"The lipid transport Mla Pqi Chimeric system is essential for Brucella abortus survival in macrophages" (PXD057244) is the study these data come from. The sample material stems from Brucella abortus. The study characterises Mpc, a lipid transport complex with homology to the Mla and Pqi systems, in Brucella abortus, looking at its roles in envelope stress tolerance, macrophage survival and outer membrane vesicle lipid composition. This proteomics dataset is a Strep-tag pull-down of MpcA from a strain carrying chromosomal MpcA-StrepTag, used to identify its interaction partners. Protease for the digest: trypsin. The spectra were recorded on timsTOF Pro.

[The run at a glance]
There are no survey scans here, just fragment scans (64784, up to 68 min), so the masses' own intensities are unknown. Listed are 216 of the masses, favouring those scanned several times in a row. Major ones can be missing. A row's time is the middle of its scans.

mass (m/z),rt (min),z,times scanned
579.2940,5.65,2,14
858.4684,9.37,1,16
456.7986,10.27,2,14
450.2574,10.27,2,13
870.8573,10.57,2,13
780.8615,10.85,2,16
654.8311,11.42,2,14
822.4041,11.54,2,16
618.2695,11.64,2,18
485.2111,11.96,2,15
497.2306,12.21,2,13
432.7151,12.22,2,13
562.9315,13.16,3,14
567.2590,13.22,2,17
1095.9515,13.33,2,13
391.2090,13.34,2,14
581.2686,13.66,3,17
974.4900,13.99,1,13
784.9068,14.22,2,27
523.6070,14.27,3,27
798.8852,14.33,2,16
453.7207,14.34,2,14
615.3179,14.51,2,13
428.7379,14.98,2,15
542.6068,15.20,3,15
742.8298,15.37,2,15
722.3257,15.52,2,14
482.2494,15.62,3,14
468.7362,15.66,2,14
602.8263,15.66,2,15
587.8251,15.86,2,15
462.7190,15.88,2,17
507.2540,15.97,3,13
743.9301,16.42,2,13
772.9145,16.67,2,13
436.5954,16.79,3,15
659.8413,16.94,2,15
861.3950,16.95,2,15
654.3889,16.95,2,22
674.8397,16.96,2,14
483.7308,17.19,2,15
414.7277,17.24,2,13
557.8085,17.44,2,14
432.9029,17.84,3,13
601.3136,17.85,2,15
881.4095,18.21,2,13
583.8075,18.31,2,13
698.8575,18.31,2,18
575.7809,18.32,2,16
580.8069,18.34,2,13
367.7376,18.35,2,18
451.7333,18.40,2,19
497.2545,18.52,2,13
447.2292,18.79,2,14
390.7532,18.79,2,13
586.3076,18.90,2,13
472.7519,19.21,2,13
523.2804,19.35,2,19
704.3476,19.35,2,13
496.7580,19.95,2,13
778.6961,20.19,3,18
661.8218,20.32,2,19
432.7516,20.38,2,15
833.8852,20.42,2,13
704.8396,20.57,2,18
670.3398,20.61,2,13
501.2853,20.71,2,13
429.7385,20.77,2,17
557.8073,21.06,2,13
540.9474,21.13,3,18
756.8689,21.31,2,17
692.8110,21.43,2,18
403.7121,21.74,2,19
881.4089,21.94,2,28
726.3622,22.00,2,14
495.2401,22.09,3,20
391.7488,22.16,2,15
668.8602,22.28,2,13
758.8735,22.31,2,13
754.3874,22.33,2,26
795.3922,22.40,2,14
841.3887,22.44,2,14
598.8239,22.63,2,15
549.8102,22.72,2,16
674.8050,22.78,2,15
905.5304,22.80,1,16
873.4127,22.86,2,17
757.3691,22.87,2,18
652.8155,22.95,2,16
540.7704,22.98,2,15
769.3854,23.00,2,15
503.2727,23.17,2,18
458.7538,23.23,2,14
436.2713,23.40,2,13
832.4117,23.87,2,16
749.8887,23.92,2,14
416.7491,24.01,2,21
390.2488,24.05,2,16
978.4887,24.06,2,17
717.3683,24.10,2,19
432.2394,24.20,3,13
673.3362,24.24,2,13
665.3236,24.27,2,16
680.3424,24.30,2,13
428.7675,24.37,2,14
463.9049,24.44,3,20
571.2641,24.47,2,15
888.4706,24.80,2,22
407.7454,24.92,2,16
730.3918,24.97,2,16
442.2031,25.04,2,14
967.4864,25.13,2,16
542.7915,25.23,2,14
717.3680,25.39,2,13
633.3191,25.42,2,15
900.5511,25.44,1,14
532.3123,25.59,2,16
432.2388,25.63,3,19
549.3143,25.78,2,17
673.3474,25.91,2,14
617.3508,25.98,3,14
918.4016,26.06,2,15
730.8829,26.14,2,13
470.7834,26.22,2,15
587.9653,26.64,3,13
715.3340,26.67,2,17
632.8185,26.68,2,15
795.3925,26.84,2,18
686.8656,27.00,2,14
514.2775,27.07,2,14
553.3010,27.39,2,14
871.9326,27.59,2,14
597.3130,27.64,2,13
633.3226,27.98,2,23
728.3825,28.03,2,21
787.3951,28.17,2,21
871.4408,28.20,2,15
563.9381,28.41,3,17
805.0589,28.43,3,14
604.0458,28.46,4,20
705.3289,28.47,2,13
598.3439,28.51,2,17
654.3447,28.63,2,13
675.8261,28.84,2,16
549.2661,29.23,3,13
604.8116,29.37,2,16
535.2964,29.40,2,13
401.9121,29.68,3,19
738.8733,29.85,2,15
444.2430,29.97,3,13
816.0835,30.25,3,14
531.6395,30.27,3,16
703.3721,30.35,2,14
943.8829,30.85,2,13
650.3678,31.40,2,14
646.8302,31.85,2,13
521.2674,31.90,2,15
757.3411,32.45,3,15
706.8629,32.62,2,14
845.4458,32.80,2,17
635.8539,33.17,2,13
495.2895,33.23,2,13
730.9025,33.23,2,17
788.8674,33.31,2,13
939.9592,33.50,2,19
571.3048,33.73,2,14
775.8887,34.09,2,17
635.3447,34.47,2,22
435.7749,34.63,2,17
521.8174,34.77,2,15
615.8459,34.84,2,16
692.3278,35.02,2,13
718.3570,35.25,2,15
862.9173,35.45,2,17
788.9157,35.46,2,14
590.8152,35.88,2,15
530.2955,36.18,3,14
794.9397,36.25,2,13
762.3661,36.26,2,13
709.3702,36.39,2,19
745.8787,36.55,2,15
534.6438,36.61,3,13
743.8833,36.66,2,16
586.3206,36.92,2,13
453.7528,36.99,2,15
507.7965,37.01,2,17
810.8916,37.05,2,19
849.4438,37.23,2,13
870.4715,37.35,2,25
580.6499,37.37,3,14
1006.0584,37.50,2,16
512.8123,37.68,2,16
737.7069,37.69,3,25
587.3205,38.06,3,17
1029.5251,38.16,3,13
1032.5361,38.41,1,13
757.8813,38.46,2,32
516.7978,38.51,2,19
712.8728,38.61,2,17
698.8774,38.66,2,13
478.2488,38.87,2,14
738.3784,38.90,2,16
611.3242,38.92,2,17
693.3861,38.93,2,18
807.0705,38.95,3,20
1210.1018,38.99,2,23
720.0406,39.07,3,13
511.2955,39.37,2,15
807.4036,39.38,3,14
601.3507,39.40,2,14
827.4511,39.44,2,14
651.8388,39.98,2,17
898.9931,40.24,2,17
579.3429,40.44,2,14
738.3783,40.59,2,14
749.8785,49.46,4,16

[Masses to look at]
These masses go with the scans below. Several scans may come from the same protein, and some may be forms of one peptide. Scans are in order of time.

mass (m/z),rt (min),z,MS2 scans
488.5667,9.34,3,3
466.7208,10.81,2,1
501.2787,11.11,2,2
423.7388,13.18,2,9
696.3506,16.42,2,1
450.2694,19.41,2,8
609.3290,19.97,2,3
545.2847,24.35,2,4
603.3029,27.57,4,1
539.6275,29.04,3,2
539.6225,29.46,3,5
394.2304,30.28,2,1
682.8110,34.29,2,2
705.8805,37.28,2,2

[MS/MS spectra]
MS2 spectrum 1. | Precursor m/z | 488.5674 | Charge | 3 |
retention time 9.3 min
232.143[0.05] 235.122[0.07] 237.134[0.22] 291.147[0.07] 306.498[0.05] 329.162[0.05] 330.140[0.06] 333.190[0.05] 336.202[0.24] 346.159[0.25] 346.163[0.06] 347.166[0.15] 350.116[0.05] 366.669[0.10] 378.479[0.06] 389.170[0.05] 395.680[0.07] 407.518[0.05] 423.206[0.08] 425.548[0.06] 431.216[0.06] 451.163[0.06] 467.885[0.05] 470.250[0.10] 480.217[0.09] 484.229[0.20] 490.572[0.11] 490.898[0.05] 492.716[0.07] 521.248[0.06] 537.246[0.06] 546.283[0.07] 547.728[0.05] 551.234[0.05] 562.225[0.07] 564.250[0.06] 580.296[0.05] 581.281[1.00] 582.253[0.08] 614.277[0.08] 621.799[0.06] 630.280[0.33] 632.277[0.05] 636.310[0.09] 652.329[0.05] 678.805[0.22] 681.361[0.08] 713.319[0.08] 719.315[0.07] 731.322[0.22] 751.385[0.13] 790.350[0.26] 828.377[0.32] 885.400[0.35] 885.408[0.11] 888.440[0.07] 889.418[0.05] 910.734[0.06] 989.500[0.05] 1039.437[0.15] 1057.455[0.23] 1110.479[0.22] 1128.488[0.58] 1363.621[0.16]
Explained peaks:
232.143  y2
237.134  b2
333.190  y3
336.202  b3
470.250  y4
614.277  y12 2+
630.280  y5
636.310  b7
713.319  y6-H2O
731.322  y6
828.377  y7
885.400  y8
1039.437  y10-H2O
1057.455  y10
1110.479  y11-H2O
1128.488  y11
What it could be: {"VHVAGDGPTC(cam)HTGR": "99%"}
Source protein: Phosphoribosyl-AMP cyclohydrolase (hisI, Q57D60)

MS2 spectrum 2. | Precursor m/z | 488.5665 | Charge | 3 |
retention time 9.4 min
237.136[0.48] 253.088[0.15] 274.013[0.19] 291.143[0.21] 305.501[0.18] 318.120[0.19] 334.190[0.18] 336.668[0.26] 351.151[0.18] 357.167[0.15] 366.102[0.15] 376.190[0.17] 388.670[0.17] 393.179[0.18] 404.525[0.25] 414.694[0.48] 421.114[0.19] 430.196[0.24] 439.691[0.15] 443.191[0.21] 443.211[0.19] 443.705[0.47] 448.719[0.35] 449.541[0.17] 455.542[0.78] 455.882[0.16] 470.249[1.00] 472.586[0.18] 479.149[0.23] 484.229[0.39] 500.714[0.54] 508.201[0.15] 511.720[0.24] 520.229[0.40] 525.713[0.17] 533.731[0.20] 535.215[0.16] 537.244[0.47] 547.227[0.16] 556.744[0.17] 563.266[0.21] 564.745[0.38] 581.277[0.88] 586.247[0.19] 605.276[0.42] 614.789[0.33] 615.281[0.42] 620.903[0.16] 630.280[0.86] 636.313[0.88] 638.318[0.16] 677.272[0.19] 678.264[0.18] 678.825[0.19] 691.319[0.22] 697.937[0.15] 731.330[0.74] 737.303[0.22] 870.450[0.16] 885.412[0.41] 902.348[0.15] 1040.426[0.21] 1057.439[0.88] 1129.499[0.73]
Same precursor as scan 1 and at about the same time. Recurring here: scan 1's b2, b7, y4, y5, y6, y8 and y10.
Explained peaks:
237.136  b2
357.167  y6-H2O 2+
414.694  y7 2+
443.211  y8 2+
455.542  y13 3+
470.249  y4
500.714  y9 2+
520.229  y10-H2O 2+
564.745  y11 2+
605.276  y12-H2O 2+
630.280  y5
636.313  b7
731.330  y6
885.412  y8
1040.426  y10-NH3
1057.439  y10
What it could be: {"VHVAGDGPTC(cam)HTGR": "99%"}
Source protein: Phosphoribosyl-AMP cyclohydrolase (hisI, Q57D60)

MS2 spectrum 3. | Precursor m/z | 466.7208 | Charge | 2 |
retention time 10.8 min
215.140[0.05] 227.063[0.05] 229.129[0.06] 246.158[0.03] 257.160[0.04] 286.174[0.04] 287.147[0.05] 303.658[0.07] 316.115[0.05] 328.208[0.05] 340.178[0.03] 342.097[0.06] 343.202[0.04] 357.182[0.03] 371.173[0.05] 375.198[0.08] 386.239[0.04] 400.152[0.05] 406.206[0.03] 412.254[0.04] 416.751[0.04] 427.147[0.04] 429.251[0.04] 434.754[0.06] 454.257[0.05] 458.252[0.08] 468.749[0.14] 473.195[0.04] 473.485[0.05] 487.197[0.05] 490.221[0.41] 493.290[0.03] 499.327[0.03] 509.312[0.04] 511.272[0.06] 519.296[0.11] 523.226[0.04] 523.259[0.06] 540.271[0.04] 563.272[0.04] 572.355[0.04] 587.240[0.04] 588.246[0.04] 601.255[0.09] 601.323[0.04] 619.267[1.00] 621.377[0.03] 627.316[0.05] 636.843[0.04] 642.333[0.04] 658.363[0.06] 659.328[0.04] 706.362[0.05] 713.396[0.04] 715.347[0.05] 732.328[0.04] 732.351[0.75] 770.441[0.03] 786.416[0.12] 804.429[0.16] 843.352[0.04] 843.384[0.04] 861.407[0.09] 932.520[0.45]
Explained peaks:
229.129  y2-NH3
246.158  y2
286.174  a3
316.115  int DEA
357.182  y3-H2O
375.198  y3
473.195  y4-NH3
490.221  y4
601.255  y5-H2O
619.267  y5
732.351  y6
843.384  y7-H2O
861.407  y7
What it could be: {"AEIEDEAR": "99%"}
Source protein: dTTP/UTP pyrophosphatase (BruAb1_0276, Q57FA3)

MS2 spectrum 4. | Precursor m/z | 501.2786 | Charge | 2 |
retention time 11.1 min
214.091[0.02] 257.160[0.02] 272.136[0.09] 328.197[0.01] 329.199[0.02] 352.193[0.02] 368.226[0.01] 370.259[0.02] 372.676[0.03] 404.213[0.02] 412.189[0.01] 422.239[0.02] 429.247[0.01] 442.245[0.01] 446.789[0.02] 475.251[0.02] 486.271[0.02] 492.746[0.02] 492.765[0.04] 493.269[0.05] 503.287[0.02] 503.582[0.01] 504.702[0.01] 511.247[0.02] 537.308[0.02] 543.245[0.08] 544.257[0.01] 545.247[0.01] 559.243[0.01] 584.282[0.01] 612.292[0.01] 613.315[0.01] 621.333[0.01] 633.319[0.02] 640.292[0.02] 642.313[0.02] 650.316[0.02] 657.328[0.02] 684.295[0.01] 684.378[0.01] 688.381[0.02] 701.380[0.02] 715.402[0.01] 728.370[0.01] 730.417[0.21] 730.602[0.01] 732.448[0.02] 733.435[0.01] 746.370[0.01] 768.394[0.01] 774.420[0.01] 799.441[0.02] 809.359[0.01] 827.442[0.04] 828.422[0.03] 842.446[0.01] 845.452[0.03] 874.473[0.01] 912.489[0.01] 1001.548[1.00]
Explained peaks: nothing assigned
What it could be: no peptide assigned

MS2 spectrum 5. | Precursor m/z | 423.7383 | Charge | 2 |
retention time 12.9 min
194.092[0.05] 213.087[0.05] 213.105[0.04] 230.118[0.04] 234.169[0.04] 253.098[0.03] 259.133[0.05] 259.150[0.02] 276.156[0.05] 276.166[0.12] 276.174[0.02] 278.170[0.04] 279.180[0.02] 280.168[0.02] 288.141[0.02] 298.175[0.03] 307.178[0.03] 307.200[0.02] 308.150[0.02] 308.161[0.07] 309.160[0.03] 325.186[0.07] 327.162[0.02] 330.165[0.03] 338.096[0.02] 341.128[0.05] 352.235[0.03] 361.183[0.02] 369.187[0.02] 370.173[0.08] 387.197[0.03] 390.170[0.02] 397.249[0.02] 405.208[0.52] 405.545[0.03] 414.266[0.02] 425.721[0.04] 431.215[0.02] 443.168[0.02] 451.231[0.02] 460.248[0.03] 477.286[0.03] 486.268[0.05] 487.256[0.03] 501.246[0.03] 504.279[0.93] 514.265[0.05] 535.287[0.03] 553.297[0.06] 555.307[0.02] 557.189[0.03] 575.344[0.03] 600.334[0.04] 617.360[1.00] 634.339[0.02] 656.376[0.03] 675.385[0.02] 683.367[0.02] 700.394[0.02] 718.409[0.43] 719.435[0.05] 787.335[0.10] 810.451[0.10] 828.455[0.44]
Explained peaks:
213.087  b2-NH3
276.166  y2
325.186  b3-H2O
330.165  int VET
387.197  y3-H2O
405.208  y3
486.268  y4-H2O
487.256  y4-NH3
504.279  y4
553.297  b5-H2O
600.334  y5-NH3
617.360  y5
700.394  y6-H2O
718.409  y6
What it could be: {"QTLVETR": "99%"}
Source protein: dTTP/UTP pyrophosphatase (BruAb1_0276, Q57FA3)

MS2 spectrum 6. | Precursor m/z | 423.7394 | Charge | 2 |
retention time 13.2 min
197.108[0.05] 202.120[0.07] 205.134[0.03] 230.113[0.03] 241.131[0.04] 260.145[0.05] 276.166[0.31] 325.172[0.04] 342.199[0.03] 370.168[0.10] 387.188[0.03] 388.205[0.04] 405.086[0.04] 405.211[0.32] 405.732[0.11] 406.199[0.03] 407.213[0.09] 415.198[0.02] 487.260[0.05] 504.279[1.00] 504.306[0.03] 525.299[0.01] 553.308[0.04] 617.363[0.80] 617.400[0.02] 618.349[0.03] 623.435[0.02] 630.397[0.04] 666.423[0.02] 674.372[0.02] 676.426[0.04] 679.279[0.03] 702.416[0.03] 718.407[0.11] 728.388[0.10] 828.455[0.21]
Same precursor as scan 5 and at about the same time. Shared peaks include scan 5's y2, y3, y4, y5 and y6.
Explained peaks:
202.120  a2
230.113  b2
276.166  y2
405.211  y3
487.260  y4-NH3
504.279  y4
553.308  b5-H2O
617.363  y5
718.407  y6
What it could be: {"QTLVETR": "99%"}
Source protein: dTTP/UTP pyrophosphatase (BruAb1_0276, Q57FA3)

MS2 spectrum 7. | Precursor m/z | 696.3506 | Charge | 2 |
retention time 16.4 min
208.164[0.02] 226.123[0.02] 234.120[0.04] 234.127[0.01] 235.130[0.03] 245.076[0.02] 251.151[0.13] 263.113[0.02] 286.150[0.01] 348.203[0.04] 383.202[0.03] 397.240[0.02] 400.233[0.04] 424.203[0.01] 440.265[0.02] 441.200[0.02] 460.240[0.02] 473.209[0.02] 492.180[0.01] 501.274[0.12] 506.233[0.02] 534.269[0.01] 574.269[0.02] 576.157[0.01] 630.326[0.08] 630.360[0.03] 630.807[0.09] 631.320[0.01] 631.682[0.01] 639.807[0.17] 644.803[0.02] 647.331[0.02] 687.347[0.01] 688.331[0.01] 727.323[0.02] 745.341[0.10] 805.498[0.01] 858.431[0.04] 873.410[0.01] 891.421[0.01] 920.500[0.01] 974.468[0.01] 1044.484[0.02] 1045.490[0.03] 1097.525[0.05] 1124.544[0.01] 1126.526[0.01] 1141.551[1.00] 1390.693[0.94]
Explained peaks:
245.076  int DE
251.151  b2
286.150  y2-NH3
348.203  b3
383.202  y3-NH3
400.233  y3
501.274  y4
534.269  b5
630.326  y5
630.807  y11-H2O 2+
639.807  y11 2+
687.347  precursor-H2O 2+
727.323  y6-H2O
745.341  y6
858.431  y7
873.410  b8-H2O
891.421  b8
974.468  b9-H2O
1044.484  y9
1045.490  y9 13C
1124.544  y10-NH3
1141.551  y10
What it could be: {"IHPADIDETPQR": "99%"}
Source protein: dTTP/UTP pyrophosphatase (BruAb1_0276, Q57FA3)

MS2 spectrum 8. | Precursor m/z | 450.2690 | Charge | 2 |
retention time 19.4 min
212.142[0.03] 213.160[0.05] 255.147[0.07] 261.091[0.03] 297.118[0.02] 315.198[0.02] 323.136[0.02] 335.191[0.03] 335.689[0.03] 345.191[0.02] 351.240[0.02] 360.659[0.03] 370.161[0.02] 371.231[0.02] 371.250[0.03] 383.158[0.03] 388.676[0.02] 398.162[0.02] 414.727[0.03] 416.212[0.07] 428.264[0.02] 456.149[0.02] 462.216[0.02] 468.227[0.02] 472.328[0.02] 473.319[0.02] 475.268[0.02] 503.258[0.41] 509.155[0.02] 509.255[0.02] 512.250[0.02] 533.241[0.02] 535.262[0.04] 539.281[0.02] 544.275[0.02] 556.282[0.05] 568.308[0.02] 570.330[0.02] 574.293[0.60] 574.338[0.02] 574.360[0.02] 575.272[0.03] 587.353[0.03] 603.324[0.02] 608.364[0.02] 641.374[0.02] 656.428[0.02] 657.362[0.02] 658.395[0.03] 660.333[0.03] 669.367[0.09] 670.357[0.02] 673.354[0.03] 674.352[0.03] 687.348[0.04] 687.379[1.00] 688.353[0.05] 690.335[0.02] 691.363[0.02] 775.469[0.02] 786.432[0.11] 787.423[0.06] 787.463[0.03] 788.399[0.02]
Explained peaks:
213.160  b2
255.147  y2-NH3
335.191  y7-H2O 2+
371.231  int VLAS
503.258  y5
556.282  y6-H2O
574.293  y6
669.367  y7-H2O
670.357  y7-NH3
687.379  y7
What it could be: {"LVLASGSPR": "99%"}
Source protein: dTTP/UTP pyrophosphatase (BruAb1_0276, Q57FA3)

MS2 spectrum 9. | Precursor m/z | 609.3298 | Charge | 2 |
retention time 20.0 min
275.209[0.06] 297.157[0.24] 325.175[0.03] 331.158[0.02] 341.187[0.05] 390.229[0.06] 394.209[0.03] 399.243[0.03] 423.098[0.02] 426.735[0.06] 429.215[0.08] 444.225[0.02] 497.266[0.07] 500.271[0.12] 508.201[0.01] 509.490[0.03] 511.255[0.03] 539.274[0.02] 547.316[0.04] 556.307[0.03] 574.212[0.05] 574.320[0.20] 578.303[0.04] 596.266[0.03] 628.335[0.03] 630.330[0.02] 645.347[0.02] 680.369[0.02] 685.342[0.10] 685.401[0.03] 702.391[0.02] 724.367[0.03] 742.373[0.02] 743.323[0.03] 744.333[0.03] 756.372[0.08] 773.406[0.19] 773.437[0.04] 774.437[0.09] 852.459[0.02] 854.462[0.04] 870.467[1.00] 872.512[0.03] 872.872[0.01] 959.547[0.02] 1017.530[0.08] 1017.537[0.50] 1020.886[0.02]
Explained peaks:
275.209  y2
297.157  int PAQ
331.158  int SDK
390.229  y3
394.209  int PAQP
426.735  y8-H2O 2+
444.225  int FPAQ
500.271  y9-H2O 2+
556.307  y5-H2O
574.320  y5
596.266  int PAQPSD
685.342  y6-NH3
702.391  y6
724.367  b7-NH3
773.406  y7
852.459  y8-H2O
870.467  y8
1017.537  y9
What it could be: {"SIFPAQPSDKK": "99%"}
Source protein: Phosphoribosyl-AMP cyclohydrolase (hisI, Q57D60)

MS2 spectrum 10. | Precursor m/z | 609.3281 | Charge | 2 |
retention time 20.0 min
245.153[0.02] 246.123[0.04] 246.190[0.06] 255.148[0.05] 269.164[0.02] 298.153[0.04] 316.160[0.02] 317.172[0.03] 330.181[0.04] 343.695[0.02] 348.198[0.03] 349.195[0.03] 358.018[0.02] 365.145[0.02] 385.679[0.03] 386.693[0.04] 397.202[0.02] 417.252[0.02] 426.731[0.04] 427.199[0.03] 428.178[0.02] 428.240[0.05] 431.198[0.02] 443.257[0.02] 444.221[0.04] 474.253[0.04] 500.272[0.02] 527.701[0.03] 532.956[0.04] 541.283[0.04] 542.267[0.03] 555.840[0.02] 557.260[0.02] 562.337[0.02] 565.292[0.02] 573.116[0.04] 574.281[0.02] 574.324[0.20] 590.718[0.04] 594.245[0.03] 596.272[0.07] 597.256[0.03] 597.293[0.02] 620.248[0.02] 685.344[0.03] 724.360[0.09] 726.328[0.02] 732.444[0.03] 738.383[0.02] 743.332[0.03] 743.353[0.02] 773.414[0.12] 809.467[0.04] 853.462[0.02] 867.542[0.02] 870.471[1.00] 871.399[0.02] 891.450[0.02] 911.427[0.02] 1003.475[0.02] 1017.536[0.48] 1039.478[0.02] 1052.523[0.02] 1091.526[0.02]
Same precursor as scan 9 and at about the same time. Recurring here: that scan's y5, y7, y8 and y9.
Explained peaks:
330.181  b3-H2O
348.198  b3
426.731  y8-H2O 2+
428.178  int QPSD
500.272  y9-H2O 2+
574.324  y5
596.272  int PAQPSD
685.344  y6-NH3
724.360  b7-NH3
773.414  y7
870.471  y8
1017.536  y9
What it could be: {"SIFPAQPSDKK": "90%"}
Source protein: Phosphoribosyl-AMP cyclohydrolase (hisI, Q57D60)

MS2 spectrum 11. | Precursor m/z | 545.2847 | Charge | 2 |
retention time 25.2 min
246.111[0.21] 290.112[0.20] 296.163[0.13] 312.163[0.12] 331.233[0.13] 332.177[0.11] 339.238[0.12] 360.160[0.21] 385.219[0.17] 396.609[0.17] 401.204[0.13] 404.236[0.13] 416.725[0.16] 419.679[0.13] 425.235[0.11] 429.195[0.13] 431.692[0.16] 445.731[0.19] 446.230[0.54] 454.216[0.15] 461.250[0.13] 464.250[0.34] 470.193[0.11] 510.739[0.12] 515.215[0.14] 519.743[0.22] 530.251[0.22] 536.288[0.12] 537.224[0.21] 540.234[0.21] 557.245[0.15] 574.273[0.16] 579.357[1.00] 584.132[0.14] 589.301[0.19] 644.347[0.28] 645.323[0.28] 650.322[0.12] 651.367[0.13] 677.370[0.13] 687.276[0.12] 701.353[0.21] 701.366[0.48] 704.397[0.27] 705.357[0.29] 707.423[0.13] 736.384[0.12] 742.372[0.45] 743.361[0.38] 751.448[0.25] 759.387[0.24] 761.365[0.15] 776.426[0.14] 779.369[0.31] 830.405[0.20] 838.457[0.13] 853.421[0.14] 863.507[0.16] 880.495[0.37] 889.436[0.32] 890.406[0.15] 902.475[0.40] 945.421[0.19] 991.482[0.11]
Relative to scan 10, this peptide measures about 128.09 Da lighter. Moved by the same mass: scan 10's y5 to 446.230 (y4 here), y7 to 645.323 (y6 here), y8 to 742.372 (y7 here), y9 to 889.436 (y8 here).
Explained peaks:
429.195  y4-NH3
446.230  y4
574.273  y5
644.347  b6
645.323  y6
742.372  y7
889.436  y8
What it could be: {"SIFPAQPSDK": "99%"}
Source protein: Phosphoribosyl-AMP cyclohydrolase (hisI, Q57D60)

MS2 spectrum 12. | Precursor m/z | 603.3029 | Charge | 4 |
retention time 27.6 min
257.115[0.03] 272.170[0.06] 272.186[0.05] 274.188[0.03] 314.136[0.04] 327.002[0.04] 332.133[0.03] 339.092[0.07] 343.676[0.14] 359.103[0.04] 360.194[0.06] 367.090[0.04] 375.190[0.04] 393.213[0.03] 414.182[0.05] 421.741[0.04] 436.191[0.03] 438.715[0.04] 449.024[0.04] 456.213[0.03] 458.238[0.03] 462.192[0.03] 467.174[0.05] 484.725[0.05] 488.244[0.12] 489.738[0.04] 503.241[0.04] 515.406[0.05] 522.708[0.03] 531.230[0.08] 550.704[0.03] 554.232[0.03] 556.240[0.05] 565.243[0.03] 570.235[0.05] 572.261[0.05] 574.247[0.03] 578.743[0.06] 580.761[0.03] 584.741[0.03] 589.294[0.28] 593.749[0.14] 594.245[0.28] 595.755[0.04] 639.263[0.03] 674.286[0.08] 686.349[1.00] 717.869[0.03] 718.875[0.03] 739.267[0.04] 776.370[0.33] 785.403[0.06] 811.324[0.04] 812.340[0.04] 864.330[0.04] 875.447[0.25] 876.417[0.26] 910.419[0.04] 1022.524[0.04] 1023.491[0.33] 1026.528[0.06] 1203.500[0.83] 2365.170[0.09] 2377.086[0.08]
Explained peaks: nothing assigned
What it could be: not identified

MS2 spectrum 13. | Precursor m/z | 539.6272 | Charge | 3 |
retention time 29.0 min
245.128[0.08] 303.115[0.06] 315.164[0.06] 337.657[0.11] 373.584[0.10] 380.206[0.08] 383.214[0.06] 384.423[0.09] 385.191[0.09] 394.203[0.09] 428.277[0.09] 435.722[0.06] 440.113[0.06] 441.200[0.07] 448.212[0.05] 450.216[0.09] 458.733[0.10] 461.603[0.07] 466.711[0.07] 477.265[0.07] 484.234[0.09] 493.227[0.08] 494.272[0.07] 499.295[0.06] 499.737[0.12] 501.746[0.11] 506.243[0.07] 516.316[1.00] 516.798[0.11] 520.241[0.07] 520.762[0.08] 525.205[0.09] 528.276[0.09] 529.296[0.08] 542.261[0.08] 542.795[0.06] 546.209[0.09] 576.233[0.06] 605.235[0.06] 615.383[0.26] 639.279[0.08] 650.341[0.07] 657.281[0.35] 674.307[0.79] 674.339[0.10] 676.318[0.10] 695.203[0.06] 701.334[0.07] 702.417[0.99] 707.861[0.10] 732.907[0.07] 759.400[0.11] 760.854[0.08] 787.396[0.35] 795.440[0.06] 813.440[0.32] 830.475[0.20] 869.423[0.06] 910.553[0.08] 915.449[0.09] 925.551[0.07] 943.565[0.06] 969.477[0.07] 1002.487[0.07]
Explained peaks:
315.164  b3
337.657  b7 2+
385.191  b8-H2O 2+
394.203  b8 2+
493.227  b10-NH3 2+
499.295  y4-NH3
501.746  b10 2+
516.316  y4
529.296  y9 2+
542.261  b6-H2O
615.383  y5
657.281  b7-NH3
674.307  b7
702.417  y6
707.861  y13-NH3 2+
759.400  a8
787.396  b8
813.440  y7-NH3
830.475  y7
915.449  b9
925.551  y8-H2O
943.565  y8
1002.487  b10
What it could be: {"KGETSGNLQSVVELR": "99%"}
Source protein: Phosphoribosyl-AMP cyclohydrolase (hisI, Q57D60)

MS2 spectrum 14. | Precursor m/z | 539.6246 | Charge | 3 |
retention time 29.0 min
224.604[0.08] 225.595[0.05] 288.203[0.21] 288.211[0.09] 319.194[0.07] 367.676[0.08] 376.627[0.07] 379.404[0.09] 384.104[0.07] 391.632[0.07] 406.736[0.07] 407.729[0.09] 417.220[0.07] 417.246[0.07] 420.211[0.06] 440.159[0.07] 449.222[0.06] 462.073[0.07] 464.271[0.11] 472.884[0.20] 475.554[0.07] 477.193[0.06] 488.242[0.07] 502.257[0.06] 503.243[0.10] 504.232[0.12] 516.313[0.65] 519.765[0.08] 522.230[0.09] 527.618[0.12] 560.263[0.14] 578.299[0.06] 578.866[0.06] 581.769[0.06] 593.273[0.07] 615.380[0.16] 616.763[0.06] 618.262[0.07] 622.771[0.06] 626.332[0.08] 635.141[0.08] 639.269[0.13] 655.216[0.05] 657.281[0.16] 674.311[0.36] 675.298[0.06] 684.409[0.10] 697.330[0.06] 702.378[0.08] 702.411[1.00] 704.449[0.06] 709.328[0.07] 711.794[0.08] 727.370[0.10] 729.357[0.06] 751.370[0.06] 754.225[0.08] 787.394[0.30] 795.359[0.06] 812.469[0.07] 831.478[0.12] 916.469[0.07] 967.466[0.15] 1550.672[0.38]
The same precursor as scan 13 and at about the same time. Shared peaks include scan 13's b7, b8, y4, y5 and y6.
Explained peaks:
288.203  y2
406.736  y7-H2O 2+
417.246  y3
449.222  b9-H2O 2+
503.243  b5
516.313  y4
560.263  b6
615.380  y5
657.281  b7-NH3
674.311  b7
684.409  y6-H2O
702.411  y6
787.394  b8
812.469  y7-H2O
What it could be: {"KGETSGNLQSVVELR": "99%"}
Source protein: Phosphoribosyl-AMP cyclohydrolase (hisI, Q57D60)

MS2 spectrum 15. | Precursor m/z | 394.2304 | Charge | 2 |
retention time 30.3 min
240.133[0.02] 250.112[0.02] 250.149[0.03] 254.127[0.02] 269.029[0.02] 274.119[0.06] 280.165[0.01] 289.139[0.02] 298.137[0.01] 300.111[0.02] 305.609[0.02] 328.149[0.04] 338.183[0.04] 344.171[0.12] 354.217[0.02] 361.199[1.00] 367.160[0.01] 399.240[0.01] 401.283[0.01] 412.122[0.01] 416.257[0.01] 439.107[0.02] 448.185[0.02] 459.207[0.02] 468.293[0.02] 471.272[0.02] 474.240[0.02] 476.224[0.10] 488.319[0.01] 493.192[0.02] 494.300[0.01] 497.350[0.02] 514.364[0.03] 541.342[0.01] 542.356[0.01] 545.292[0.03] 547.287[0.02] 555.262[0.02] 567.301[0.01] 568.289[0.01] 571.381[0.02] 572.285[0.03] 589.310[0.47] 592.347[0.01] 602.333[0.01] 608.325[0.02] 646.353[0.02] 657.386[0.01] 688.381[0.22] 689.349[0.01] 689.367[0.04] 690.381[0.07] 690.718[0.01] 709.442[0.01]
Explained peaks: nothing assigned
What it could be: not identified

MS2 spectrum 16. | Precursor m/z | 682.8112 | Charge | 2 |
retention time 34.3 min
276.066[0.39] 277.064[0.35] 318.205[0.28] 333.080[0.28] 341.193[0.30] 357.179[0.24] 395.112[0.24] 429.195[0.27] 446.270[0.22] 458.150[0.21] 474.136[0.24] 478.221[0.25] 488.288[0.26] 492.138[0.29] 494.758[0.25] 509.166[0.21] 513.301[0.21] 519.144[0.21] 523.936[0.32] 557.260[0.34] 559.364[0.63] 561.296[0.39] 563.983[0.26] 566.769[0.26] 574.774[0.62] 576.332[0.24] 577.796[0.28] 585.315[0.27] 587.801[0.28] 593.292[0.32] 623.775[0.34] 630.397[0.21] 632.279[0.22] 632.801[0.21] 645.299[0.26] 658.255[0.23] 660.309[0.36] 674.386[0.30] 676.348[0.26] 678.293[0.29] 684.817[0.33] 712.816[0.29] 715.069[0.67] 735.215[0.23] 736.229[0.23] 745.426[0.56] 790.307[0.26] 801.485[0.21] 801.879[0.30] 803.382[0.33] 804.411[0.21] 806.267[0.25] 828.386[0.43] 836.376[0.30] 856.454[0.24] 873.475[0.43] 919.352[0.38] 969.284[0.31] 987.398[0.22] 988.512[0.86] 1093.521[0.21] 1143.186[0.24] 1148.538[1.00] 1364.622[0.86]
Explained peaks:
446.270  y3
474.136  b4-H2O
492.138  b4
494.758  y8 2+
559.364  y4
574.774  y9 2+
623.775  y10-NH3 2+
630.397  y5
632.279  y10 2+
735.215  b6
745.426  y6
806.267  b7
856.454  y7-NH3
873.475  y7
919.352  b8
988.512  y8
1148.538  y9
1364.622  precursor
What it could be: {"TDC(cam)DQDALWLK": "99%"}
Source protein: Phosphoribosyl-AMP cyclohydrolase (hisI, Q57D60)

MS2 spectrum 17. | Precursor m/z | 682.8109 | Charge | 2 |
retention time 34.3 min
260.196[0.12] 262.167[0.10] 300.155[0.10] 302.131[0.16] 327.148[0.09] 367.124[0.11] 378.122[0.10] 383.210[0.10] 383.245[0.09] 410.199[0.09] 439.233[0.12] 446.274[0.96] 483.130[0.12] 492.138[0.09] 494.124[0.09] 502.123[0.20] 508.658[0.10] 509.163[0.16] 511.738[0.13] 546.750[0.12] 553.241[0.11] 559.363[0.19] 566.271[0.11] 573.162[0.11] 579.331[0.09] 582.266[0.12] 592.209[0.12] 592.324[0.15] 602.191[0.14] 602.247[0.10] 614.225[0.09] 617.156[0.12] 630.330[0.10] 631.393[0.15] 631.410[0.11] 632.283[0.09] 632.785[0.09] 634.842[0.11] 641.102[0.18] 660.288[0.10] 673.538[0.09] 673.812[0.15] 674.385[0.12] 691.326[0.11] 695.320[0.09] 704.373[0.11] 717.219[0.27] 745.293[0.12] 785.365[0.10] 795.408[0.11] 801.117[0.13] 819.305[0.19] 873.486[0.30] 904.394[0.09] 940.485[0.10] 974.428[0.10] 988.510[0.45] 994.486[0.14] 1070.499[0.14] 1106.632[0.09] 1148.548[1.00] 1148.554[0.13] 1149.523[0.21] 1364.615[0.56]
Same precursor as scan 16 and at about the same time. Shared peaks include that scan's b4, y3, y4, y7, y8, y9 and y10 2+.
Explained peaks:
260.196  y2
300.155  int DAL
446.274  y3
492.138  b4
559.363  y4
566.271  y9-NH3 2+
602.191  b5-H2O
632.283  y10 2+
632.785  y10 2+ 13C
673.812  precursor-H2O 2+
717.219  b6-H2O
873.486  y7
988.510  y8
1148.548  y9
1364.615  precursor
What it could be: {"TDC(cam)DQDALWLK": "99%"}
Source protein: Phosphoribosyl-AMP cyclohydrolase (hisI, Q57D60)

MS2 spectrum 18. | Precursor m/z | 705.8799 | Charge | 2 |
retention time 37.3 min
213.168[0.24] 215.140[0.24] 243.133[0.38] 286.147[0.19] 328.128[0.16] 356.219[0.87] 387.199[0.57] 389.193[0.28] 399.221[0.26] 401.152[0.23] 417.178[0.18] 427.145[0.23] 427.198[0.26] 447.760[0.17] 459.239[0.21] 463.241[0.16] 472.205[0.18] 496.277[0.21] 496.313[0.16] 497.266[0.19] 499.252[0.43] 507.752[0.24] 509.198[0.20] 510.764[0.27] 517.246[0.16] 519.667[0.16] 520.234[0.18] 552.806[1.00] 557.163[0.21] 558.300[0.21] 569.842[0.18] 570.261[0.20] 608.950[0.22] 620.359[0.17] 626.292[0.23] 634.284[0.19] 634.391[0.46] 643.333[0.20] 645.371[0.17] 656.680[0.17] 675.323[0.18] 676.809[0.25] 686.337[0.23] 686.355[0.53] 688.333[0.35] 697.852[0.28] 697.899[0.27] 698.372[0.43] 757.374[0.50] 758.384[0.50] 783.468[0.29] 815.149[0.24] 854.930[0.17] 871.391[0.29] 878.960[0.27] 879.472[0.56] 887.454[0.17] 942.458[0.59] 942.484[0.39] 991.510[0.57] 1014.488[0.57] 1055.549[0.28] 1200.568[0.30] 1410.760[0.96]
Explained peaks:
215.140  a2
243.133  b2
356.219  b3
387.199  y3
686.355  y6
757.374  y7
942.458  y9
1055.549  y10
1410.760  precursor
What it could be: {"IELLGQAGIEPDR": "99%"}
Source protein: dTTP/UTP pyrophosphatase (BruAb1_0276, Q57FA3)

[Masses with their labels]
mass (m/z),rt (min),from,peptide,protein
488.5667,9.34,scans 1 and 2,VHVAGDGPTC(cam)HTGR,hisI
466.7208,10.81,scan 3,AEIEDEAR,BruAb1_0276
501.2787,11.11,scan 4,not assigned,-
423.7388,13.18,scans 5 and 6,QTLVETR,BruAb1_0276
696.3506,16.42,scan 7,IHPADIDETPQR,BruAb1_0276
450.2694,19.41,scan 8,LVLASGSPR,BruAb1_0276
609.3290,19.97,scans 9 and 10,SIFPAQPSDKK,hisI
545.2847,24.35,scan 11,SIFPAQPSDK,hisI
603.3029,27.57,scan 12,not assigned,-
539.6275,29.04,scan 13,KGETSGNLQSVVELR,hisI
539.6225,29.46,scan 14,KGETSGNLQSVVELR,hisI
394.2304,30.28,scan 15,not assigned,-
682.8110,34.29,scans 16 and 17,TDC(cam)DQDALWLK,hisI
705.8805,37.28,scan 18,IELLGQAGIEPDR,BruAb1_0276

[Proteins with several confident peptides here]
- Scans 1, 2, 9, 10, 11, 13, 14, 16 and 17: 5 peptides of Phosphoribosyl-AMP cyclohydrolase (hisI, Q57D60). These scans cover residues 2-12 and 75-114 of its 139 residues.
- Scans 3, 5, 6, 7, 8 and 18: 5 peptides of dTTP/UTP pyrophosphatase (BruAb1_0276, Q57FA3). These scans cover residues 7-15, 17-41, 92-99 and 127-133 of its 208 residues.